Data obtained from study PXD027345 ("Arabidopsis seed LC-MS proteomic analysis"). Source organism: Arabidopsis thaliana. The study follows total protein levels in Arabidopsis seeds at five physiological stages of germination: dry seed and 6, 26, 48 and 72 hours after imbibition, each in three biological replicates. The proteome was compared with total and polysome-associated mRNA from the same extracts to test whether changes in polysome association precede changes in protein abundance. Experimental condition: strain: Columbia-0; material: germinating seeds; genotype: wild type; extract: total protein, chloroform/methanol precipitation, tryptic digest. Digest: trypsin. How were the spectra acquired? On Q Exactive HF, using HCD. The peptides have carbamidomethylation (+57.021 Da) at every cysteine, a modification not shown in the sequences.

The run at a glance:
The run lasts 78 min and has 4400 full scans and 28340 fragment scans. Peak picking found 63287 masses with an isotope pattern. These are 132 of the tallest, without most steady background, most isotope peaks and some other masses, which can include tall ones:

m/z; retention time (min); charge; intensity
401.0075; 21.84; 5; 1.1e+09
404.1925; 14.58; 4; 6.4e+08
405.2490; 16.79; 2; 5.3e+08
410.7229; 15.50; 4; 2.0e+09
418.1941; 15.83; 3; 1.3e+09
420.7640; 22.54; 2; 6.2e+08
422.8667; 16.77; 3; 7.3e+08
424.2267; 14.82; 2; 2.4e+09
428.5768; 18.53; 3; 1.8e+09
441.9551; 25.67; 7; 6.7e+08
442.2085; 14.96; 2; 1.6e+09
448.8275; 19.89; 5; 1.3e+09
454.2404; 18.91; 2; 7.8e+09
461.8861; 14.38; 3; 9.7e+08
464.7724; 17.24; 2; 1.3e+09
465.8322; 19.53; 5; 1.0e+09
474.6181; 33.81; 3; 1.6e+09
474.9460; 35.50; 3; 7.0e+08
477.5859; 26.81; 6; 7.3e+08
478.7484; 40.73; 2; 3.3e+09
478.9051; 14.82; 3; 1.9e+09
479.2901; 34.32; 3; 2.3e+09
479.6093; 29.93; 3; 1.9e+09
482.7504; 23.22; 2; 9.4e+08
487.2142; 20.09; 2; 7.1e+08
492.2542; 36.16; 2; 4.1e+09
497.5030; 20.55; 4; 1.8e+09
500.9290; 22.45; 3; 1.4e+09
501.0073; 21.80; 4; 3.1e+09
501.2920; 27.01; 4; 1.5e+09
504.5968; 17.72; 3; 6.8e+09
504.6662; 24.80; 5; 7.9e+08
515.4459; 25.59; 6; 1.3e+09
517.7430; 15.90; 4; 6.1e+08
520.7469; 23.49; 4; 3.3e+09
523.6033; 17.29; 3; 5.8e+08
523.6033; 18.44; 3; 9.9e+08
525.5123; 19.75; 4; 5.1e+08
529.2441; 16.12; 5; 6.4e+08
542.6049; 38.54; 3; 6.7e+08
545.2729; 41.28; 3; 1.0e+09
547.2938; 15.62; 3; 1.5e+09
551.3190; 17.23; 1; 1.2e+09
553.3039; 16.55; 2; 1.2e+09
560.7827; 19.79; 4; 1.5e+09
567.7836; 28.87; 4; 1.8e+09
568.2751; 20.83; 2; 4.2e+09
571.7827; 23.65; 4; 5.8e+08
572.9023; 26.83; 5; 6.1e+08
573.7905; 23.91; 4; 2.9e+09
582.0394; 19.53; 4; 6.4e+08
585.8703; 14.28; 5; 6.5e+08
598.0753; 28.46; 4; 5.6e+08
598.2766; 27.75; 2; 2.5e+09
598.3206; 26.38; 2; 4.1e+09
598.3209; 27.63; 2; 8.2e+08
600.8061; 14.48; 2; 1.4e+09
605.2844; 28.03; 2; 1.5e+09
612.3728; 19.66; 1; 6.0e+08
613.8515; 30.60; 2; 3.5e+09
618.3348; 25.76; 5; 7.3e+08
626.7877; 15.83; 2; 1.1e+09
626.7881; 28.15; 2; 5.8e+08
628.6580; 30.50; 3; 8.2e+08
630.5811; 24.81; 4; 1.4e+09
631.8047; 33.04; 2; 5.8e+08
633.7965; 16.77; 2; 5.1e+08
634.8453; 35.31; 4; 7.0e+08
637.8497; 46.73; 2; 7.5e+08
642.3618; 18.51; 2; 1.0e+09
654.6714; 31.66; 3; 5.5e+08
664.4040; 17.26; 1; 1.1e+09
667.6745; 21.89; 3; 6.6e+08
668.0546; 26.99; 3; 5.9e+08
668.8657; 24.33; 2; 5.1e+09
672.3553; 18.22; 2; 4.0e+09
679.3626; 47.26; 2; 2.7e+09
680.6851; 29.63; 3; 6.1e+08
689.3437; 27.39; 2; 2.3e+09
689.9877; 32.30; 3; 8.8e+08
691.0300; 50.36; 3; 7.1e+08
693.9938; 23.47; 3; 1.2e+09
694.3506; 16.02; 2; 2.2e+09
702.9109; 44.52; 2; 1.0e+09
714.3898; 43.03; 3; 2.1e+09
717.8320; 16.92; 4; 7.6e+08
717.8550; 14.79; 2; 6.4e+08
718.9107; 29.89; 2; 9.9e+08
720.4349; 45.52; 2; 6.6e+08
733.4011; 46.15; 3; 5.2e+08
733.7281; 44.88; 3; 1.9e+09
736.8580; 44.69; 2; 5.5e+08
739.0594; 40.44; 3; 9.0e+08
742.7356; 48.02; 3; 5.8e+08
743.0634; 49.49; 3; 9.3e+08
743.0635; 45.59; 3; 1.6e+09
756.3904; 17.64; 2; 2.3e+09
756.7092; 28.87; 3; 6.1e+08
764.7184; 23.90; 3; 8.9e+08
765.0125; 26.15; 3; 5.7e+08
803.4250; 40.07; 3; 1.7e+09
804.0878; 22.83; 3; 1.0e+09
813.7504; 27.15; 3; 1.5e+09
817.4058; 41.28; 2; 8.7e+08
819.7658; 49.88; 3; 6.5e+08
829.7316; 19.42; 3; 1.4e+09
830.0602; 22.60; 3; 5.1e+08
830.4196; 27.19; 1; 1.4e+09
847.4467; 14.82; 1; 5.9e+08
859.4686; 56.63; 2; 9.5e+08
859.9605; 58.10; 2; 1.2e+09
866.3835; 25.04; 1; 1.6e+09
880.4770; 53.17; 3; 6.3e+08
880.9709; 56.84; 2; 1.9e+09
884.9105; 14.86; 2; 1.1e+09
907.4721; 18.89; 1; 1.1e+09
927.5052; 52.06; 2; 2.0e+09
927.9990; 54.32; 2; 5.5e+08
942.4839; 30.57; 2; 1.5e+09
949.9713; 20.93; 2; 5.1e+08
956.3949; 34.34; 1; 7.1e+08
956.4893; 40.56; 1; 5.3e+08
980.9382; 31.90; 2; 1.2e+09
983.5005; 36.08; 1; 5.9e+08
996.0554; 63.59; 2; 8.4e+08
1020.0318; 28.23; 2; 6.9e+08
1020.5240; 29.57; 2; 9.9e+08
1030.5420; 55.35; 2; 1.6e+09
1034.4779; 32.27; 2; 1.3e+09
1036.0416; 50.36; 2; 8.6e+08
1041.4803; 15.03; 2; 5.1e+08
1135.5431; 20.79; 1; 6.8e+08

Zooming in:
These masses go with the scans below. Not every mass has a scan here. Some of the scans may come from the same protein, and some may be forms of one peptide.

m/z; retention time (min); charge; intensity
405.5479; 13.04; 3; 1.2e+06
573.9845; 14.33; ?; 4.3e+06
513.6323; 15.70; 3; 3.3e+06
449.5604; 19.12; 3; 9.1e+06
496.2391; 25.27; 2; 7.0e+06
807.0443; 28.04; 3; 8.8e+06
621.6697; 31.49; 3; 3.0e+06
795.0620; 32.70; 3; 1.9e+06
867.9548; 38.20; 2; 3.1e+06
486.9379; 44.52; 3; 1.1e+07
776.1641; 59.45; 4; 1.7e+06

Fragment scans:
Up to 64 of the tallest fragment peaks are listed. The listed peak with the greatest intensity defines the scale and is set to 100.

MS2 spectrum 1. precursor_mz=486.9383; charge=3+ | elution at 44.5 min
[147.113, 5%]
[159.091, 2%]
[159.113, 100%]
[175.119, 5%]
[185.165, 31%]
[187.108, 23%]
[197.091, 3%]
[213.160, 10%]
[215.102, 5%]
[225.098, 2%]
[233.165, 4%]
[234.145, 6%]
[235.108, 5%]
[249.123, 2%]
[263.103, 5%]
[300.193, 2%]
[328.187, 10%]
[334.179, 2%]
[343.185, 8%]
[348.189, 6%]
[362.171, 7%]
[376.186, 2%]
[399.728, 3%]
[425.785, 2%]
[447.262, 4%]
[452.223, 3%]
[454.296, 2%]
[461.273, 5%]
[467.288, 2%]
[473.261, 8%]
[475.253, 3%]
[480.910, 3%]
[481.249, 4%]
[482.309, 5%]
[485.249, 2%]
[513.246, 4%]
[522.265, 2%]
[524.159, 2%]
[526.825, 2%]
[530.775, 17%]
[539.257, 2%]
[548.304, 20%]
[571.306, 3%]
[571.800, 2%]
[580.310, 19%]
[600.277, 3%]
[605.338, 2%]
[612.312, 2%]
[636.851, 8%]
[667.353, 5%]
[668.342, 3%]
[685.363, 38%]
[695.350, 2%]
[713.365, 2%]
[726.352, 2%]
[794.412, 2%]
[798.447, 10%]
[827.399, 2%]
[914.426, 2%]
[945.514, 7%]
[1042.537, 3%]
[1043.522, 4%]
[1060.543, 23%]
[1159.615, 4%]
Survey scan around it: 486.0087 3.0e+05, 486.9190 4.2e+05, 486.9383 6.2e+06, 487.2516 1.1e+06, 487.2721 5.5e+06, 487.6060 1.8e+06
Interpretation: SVIVDFIHSLNSK 99%
Annotation: 147.113 is y1; 159.113 is a2; 185.165 is int(VI-CO); 187.108 is b2; 213.160 is int(VI); 215.102 is int(VD); 225.098 is int(HS); 234.145 is y2; 235.108 is int(DF-CO); 263.103 is int(DF); 300.193 is b3; 328.187 is int(IVD); 334.179 is y6-H2O^2; 343.185 is y6^2; 348.189 is y3; 362.171 is int(VDF); 376.186 is int(DFI); 399.728 is y7^2; 452.223 is int(HSLN); 461.273 is y4; 473.261 is y8^2; 475.253 is int(IVDF); 485.249 is int(FIHS); 513.246 is int(DFIH); 522.265 is y9-NH3^2; 530.775 is y9^2; 548.304 is y5; 571.306 is y10-H2O^2; 571.800 is y10-NH3^2; 580.310 is y10^2; 636.851 is y11^2; 667.353 is y6-H2O; 668.342 is y6-NH3; 685.363 is y6; 798.447 is y7; 945.514 is y8; 1042.537 is y9-H2O; 1043.522 is y9-NH3; 1060.543 is y9; 1159.615 is y10

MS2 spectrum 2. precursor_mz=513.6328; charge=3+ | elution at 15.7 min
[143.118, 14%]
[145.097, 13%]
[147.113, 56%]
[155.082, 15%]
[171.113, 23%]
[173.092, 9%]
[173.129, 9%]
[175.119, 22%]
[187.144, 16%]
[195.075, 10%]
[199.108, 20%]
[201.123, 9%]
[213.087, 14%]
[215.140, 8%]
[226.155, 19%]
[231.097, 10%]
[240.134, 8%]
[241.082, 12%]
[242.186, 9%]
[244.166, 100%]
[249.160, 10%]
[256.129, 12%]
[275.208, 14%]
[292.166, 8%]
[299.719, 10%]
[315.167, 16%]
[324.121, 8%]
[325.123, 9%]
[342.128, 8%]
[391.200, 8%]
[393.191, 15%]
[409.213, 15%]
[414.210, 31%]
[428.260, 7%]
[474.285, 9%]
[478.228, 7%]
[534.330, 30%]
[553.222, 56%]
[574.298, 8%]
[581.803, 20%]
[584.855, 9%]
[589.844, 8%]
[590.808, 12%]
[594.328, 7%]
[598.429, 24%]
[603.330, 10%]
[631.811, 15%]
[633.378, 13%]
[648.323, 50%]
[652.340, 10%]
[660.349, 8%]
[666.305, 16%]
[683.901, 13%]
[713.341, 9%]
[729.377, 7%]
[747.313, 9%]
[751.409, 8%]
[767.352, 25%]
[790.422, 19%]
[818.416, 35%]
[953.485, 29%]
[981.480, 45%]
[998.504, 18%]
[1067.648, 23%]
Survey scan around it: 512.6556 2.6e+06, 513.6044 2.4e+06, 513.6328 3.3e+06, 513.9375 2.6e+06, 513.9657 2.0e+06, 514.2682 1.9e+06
Interpretation: ATTPTPDKEPLLKK 99%
Annotation: 145.097 is a2; 147.113 is y1; 155.082 is b2-H2O; 173.092 is b2; 256.129 is b3-H2O; 275.208 is y2; 299.719 is y5^2; 534.330 is y9^2; 584.855 is y10^2; 598.429 is y5; 633.378 is y11^2; 666.305 is b7-H2O; 683.901 is y12^2; 1067.648 is y9
Likely co-fragmented peptide: RGFIEGSAYKADPK [z=3] - 244.166 is y2; 474.285 is b4; 603.330 is b5; 660.349 is b6; 818.416 is b8; 981.480 is b9

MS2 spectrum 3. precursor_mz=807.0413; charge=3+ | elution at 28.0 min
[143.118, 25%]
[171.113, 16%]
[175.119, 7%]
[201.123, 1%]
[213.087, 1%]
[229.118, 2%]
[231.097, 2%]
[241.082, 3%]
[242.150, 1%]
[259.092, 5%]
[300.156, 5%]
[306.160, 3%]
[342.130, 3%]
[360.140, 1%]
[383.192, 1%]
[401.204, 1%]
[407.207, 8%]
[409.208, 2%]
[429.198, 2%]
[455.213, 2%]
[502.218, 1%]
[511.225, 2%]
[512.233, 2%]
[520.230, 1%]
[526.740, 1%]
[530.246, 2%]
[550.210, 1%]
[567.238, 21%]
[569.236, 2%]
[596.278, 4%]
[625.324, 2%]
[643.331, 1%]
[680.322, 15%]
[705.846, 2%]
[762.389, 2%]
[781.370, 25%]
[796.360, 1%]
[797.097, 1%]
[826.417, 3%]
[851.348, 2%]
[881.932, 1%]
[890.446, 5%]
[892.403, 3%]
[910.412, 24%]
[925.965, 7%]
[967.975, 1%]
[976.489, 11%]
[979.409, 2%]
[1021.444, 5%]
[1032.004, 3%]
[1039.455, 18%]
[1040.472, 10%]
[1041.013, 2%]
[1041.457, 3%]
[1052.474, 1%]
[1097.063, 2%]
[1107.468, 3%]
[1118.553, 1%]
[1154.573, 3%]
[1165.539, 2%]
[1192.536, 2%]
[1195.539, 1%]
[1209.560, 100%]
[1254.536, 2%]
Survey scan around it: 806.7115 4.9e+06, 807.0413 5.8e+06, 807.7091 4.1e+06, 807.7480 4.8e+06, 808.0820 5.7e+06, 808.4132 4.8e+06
Interpretation: PQGQQQEQQLFQQCCNELR 90%
Annotation: 175.119 is y1; 796.360 is b7; 851.348 is y6; 979.409 is y7; 1052.474 is b9; 1107.468 is y8; 1254.536 is y9

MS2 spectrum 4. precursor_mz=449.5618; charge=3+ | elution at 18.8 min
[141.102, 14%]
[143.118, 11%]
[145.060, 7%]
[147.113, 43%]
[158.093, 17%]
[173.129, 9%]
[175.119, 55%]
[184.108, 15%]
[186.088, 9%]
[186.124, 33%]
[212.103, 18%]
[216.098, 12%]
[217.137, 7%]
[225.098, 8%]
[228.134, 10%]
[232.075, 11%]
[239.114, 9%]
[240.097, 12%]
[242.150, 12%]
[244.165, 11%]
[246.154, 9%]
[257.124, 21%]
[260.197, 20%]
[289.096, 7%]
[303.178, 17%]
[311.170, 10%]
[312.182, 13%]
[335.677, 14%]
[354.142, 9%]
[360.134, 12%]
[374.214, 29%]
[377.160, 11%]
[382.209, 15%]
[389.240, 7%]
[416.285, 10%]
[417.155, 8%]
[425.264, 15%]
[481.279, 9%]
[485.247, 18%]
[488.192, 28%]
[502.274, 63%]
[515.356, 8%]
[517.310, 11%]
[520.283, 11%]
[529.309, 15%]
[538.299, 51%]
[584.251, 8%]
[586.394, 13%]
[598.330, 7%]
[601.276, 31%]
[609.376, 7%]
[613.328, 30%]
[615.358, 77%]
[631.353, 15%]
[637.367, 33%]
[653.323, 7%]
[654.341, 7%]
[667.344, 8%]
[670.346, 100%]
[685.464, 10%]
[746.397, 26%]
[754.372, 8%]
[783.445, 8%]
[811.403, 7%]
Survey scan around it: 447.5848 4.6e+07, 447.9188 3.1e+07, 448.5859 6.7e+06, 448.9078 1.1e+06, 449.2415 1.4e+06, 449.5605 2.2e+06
Interpretation: ACQQLMLQQAR 99%
Annotation: 158.093 is y1-NH3; 175.119 is y1; 232.075 is b2; 246.154 is y2; 360.134 is b3; 374.214 is y3; 417.155 is int(CQQ); 485.247 is y4-NH3; 488.192 is b4; 502.274 is y4; 584.251 is b5-NH3; 598.330 is y5-NH3; 601.276 is b5; 615.358 is y5; 746.397 is y6

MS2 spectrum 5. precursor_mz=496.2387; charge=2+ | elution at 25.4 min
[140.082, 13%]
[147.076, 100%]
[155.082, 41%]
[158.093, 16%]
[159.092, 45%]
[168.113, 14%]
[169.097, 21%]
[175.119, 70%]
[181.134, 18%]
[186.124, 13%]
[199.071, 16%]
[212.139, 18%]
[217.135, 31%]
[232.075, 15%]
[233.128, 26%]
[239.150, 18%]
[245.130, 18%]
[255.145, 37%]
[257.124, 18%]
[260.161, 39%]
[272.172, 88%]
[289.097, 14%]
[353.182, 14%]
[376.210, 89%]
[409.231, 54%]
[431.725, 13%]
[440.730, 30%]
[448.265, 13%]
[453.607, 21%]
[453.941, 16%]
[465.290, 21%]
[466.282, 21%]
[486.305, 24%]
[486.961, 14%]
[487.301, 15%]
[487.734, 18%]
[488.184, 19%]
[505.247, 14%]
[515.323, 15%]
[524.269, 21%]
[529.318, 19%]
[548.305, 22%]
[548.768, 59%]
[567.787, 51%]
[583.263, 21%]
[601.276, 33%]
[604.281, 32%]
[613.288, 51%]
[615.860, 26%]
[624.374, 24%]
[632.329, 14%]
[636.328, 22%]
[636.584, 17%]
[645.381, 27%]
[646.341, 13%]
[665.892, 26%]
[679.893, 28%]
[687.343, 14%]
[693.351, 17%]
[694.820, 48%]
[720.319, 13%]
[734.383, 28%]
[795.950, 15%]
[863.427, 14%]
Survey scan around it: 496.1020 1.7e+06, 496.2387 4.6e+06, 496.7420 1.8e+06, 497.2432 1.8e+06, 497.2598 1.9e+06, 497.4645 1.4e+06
Compared with scan 4, the neutral mass is about 355.20 Da lighter. Recurring here: that scan's b2 and b5. Moved by the same mass: that scan's y4 to 147.076 (y1 here), y5 to 260.161 (y2 here).
Interpretation: ACQQLMLQ 75%
Annotation: 147.076 is y1; 232.075 is b2; 260.161 is y2; 583.263 is b5-H2O; 601.276 is b5

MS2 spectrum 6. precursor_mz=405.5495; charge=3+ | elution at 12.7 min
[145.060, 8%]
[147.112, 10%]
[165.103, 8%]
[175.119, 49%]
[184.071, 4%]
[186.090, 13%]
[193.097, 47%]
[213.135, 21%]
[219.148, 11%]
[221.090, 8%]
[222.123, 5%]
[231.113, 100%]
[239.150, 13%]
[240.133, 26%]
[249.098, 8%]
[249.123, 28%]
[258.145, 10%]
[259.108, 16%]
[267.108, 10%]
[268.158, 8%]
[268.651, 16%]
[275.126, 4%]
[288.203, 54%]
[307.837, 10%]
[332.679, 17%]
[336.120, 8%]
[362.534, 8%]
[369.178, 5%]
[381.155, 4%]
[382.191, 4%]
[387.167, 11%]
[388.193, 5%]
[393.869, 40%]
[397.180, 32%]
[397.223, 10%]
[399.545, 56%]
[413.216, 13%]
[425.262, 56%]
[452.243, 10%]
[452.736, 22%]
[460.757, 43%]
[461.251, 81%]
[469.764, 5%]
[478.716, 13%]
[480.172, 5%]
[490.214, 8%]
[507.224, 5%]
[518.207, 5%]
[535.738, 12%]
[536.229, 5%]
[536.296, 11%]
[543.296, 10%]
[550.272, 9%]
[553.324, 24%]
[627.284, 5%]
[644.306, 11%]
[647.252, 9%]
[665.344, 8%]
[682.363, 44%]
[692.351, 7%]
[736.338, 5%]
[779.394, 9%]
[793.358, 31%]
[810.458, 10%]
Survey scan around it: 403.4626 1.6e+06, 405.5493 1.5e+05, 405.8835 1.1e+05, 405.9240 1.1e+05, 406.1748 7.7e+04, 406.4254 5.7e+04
Interpretation: EFQKEQHLR 99%
Annotation: 175.119 is y1; 213.135 is y3^2; 240.133 is int(KE-H2O); 249.123 is a2; 258.145 is int(KE); 259.108 is b2-H2O; 268.651 is y4-NH3^2; 288.203 is y2; 332.679 is y5-H2O^2; 362.534 is y8^3; 387.167 is b3-H2O; 397.223 is y6-NH3^2; 399.545 is precursor-H2O^3; 425.262 is y3; 460.757 is y7-H2O^2; 461.251 is y7-NH3^2; 469.764 is y7^2; 536.296 is y4-NH3; 543.296 is y8^2; 553.324 is y4; 644.306 is b5-H2O; 682.363 is y5; 810.458 is y6

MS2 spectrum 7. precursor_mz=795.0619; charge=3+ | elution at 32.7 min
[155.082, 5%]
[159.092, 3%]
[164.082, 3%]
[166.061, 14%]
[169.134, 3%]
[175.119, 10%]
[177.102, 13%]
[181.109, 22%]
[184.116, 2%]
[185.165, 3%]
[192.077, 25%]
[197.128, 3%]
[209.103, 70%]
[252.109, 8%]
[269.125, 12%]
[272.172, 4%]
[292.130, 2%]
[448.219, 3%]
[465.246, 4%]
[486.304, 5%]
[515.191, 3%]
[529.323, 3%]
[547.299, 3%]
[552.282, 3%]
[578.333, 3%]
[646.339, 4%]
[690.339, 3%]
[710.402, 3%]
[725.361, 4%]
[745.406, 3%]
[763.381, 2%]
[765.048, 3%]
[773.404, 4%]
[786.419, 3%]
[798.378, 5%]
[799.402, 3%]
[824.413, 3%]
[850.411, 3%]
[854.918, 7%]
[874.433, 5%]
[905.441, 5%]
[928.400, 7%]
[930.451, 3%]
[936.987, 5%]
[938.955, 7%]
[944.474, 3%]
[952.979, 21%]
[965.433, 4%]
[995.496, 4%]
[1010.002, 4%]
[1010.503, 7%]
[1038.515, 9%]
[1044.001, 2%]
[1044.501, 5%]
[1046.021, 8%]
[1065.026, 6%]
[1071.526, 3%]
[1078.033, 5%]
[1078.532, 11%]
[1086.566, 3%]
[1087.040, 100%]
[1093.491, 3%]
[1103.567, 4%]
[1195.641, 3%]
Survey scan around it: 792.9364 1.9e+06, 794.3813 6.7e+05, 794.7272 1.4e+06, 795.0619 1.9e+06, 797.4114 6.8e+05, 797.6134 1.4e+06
Interpretation: AHPGNPVISEFEWTTGETPRR as its M+2 isotope 99%
Annotation: 155.082 is int(PG); 159.092 is imm(W); 169.134 is int(PV-CO); 175.119 is y1; 181.109 is a2; 197.128 is int(PV); 209.103 is b2; 269.125 is int(PGN); 465.246 is int(PGNPV); 529.323 is y4; 552.282 is y9^2; 578.333 is int(PGNPVI); 690.339 is y11^2; 786.419 is b8; 798.378 is y13^2; 799.402 is y7-NH3; 854.918 is y14^2; 944.474 is y16-NH3^2; 952.979 is y16^2; 1010.002 is y17^2; 1010.503 is y17^2 M+1; 1038.515 is y18^2; 1078.033 is y19-H2O^2; 1078.532 is y19-NH3^2; 1087.040 is y19^2; 1103.567 is y9

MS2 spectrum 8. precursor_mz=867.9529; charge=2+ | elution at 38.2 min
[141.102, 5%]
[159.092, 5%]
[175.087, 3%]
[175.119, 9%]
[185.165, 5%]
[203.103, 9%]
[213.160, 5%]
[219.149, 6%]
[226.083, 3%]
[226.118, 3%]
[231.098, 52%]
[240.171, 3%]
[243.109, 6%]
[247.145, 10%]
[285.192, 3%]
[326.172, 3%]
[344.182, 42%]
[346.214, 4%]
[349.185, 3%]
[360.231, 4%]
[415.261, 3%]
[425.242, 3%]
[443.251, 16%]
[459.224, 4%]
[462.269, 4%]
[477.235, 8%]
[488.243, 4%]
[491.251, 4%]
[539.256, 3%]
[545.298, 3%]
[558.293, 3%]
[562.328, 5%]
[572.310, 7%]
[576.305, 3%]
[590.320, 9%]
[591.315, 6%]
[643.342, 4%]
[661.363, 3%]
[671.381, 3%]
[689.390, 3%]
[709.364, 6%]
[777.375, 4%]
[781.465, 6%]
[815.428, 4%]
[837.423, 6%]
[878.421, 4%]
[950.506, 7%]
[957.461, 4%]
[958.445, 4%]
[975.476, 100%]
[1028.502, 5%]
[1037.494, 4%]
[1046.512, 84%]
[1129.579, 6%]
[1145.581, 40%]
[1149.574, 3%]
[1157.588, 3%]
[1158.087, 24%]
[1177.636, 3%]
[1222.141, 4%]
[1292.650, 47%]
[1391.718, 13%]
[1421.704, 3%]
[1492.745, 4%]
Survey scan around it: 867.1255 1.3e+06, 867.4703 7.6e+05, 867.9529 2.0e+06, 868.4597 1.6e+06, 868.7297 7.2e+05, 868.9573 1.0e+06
Interpretation: TEIVFVAPTGEEISSR 99%
Annotation: 175.119 is y1; 185.165 is int(IV-CO); 203.103 is a2; 213.160 is int(IV); 219.149 is int(VF-CO); 231.098 is b2; 247.145 is int(VF); 326.172 is b3-H2O; 344.182 is b3; 346.214 is int(VFV); 349.185 is y3; 360.231 is int(IVF); 425.242 is b4-H2O; 443.251 is b4; 462.269 is y4; 488.243 is y9^2; 562.328 is a5; 572.310 is b5-H2O; 590.320 is b5; 591.315 is y5; 671.381 is b6-H2O; 689.390 is b6; 777.375 is y7; 878.421 is y8; 957.461 is y9-H2O; 958.445 is y9-NH3; 975.476 is y9; 1028.502 is y10-H2O; 1046.512 is y10; 1145.581 is y11; 1292.650 is y12; 1391.718 is y13

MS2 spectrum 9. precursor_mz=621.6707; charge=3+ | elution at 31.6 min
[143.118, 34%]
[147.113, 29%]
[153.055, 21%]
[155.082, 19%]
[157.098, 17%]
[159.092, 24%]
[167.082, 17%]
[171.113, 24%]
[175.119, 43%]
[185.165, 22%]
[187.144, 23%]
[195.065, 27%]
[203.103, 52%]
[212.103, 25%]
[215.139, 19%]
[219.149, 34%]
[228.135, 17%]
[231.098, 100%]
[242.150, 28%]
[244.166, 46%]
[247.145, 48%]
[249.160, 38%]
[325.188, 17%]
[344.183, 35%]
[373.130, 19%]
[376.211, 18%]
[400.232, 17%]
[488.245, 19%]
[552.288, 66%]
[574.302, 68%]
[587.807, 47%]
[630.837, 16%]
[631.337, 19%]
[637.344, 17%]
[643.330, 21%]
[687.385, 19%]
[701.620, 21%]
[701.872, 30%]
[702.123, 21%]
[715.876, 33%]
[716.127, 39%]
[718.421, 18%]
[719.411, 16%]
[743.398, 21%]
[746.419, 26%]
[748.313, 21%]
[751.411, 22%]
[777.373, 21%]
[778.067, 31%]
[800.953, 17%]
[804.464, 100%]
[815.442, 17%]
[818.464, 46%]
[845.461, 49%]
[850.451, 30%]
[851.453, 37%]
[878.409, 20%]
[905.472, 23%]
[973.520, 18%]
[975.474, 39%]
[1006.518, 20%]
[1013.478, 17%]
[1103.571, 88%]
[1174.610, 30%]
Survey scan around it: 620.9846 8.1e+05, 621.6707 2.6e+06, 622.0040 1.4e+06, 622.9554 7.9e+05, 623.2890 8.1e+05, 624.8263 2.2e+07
Against scan 8, the neutral mass is about 128.10 Da heavier. Shared peaks include that scan's b2 and b3. Moved by the same mass, divided by the ion's charge: scan 8's y5 to 719.411 (y6 here), y7 to 905.472 (y8 here), y8 to 1006.518 (y9 here), y9 to 1103.571 (y10 here), y9^2 to 552.288 (y10^2 here).
Interpretation: TEIVFVAPTGEEISSRK 99%
Annotation: 147.113 is y1; 203.103 is a2; 231.098 is b2; 344.183 is b3; 552.288 is y10^2; 587.807 is y11^2; 637.344 is y12^2; 701.872 is y13-H2O^2; 719.411 is y6; 751.411 is y14-H2O^2; 905.472 is y8; 1006.518 is y9; 1103.571 is y10; 1174.610 is y11

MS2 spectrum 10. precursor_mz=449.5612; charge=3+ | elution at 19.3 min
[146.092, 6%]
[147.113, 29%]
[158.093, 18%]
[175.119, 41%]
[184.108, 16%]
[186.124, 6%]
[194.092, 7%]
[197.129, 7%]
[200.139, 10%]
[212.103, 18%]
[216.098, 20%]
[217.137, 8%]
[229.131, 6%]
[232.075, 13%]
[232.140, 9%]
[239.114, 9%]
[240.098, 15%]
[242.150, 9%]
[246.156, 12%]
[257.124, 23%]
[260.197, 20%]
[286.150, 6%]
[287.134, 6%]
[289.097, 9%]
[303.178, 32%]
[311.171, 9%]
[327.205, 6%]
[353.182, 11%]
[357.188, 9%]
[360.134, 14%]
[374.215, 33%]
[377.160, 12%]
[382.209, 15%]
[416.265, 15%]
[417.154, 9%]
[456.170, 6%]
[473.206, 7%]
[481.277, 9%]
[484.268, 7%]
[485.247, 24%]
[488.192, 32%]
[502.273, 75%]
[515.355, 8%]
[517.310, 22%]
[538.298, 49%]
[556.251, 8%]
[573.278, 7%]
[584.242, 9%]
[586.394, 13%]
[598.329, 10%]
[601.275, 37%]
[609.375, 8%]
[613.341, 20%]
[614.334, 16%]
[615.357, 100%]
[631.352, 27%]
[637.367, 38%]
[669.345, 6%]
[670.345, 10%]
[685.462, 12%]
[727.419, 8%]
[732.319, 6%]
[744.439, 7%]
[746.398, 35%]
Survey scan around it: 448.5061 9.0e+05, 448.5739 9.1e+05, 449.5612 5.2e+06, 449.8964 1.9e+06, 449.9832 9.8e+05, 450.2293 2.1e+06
Same precursor as scan 4. Shared peaks include that scan's b4, b5, y1, y2, y3, y4, y5 and y6.
Interpretation: ACQQLMLQQAR 99%
Annotation: 158.093 is y1-NH3; 175.119 is y1; 229.131 is y2-NH3; 232.075 is b2; 242.150 is int(QL); 246.156 is y2; 257.124 is int(QQ); 289.097 is int(CQ); 357.188 is y3-NH3; 360.134 is b3; 374.215 is y3; 417.154 is int(CQQ); 485.247 is y4-NH3; 488.192 is b4; 502.273 is y4; 573.278 is a5; 598.329 is y5-NH3; 601.275 is b5; 615.357 is y5; 732.319 is b6; 746.398 is y6

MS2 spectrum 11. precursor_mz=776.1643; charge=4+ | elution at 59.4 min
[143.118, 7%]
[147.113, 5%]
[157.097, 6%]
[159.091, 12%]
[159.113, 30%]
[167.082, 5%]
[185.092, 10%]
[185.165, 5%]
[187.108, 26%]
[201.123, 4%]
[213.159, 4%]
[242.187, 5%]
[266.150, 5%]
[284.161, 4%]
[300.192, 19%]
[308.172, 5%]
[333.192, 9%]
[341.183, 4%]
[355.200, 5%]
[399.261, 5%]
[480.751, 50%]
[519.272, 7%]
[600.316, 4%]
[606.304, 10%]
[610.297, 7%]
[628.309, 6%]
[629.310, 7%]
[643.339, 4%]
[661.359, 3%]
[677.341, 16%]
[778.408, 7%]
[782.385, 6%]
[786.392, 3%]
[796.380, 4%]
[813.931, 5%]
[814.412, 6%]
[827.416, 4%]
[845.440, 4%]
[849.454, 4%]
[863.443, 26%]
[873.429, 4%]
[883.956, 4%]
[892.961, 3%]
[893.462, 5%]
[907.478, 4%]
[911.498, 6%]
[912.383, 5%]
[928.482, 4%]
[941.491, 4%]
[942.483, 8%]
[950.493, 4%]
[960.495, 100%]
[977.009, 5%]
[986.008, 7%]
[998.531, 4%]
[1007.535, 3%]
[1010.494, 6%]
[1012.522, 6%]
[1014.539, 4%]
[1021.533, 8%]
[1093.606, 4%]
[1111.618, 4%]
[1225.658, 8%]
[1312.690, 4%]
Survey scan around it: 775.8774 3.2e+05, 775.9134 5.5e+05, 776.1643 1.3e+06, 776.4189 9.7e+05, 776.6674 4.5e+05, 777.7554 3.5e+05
Interpretation: SVIVDFIHSLNSKDVASSAAVPSVASWWK as its M+1 isotope 99%
Annotation: 147.113 is y1; 157.097 is int(PS-CO); 159.091 is imm(W); 159.113 is a2; 167.082 is int(PS-H2O); 185.092 is int(PS); 185.165 is int(VI-CO); 187.108 is b2; 201.123 is int(SL); 213.159 is int(VI); 266.150 is int(VPS-H2O); 284.161 is int(VPS); 300.192 is b3; 333.192 is y2; 355.200 is int(AVPS); 399.261 is b4; 480.751 is y8^2; 519.272 is y3; 606.304 is y4; 628.309 is int(PSVASW); 629.310 is int(PSVASW) M+1; 643.339 is b6-H2O; 661.359 is b6; 677.341 is y5; 778.408 is b14^2; 863.443 is y7; 911.498 is b8; 941.491 is b18-H2O^2; 942.483 is y8-H2O; 950.493 is b18^2; 960.495 is y8; 977.009 is b19-H2O^2; 986.008 is b19^2; 998.531 is b9; 1012.522 is b20-H2O^2; 1021.533 is b20^2; 1093.606 is b10-H2O; 1111.618 is b10; 1225.658 is b11; 1312.690 is b12

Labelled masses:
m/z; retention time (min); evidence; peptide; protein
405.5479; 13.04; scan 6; EFQKEQHLR; AT2S1
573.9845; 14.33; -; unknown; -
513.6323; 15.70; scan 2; ATTPTPDKEPLLKK; MBD10
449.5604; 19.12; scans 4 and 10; ACQQLMLQQAR; AT2S1
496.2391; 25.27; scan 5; ACQQLMLQ (uncertain); AT2S1, if the peptide is right
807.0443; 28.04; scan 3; PQGQQQEQQLFQQCCNELR; AT2S1
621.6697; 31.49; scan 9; TEIVFVAPTGEEISSRK; MBD10
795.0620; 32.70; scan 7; AHPGNPVISEFEWTTGETPRR as its M+2 isotope; MBD10
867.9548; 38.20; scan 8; TEIVFVAPTGEEISSR; MBD10
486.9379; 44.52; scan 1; SVIVDFIHSLNSK; EXL2
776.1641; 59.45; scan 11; SVIVDFIHSLNSKDVASSAAVPSVASWWK as its M+1 isotope; EXL2

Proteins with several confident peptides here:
- Scans 1 and 11: 2 peptides of Protein EXORDIUM-like 2 (EXL2, Q9FE06). These scans cover residues 61-89 of its 305 residues.
- Scans 2, 7, 8 and 9: 4 peptides of Methyl-CpG-binding domain-containing protein 10 (MBD10, Q9XI36). These scans cover residues 33-49, 57-77 and 87-100 of its 384 residues.
- Scans 3, 4, 6 and 10: 3 peptides of 2S seed storage protein 1 (AT2S1, P15457). These scans cover residues 49-68 and 84-102 of its 164 residues. Scan 5 may belong here too.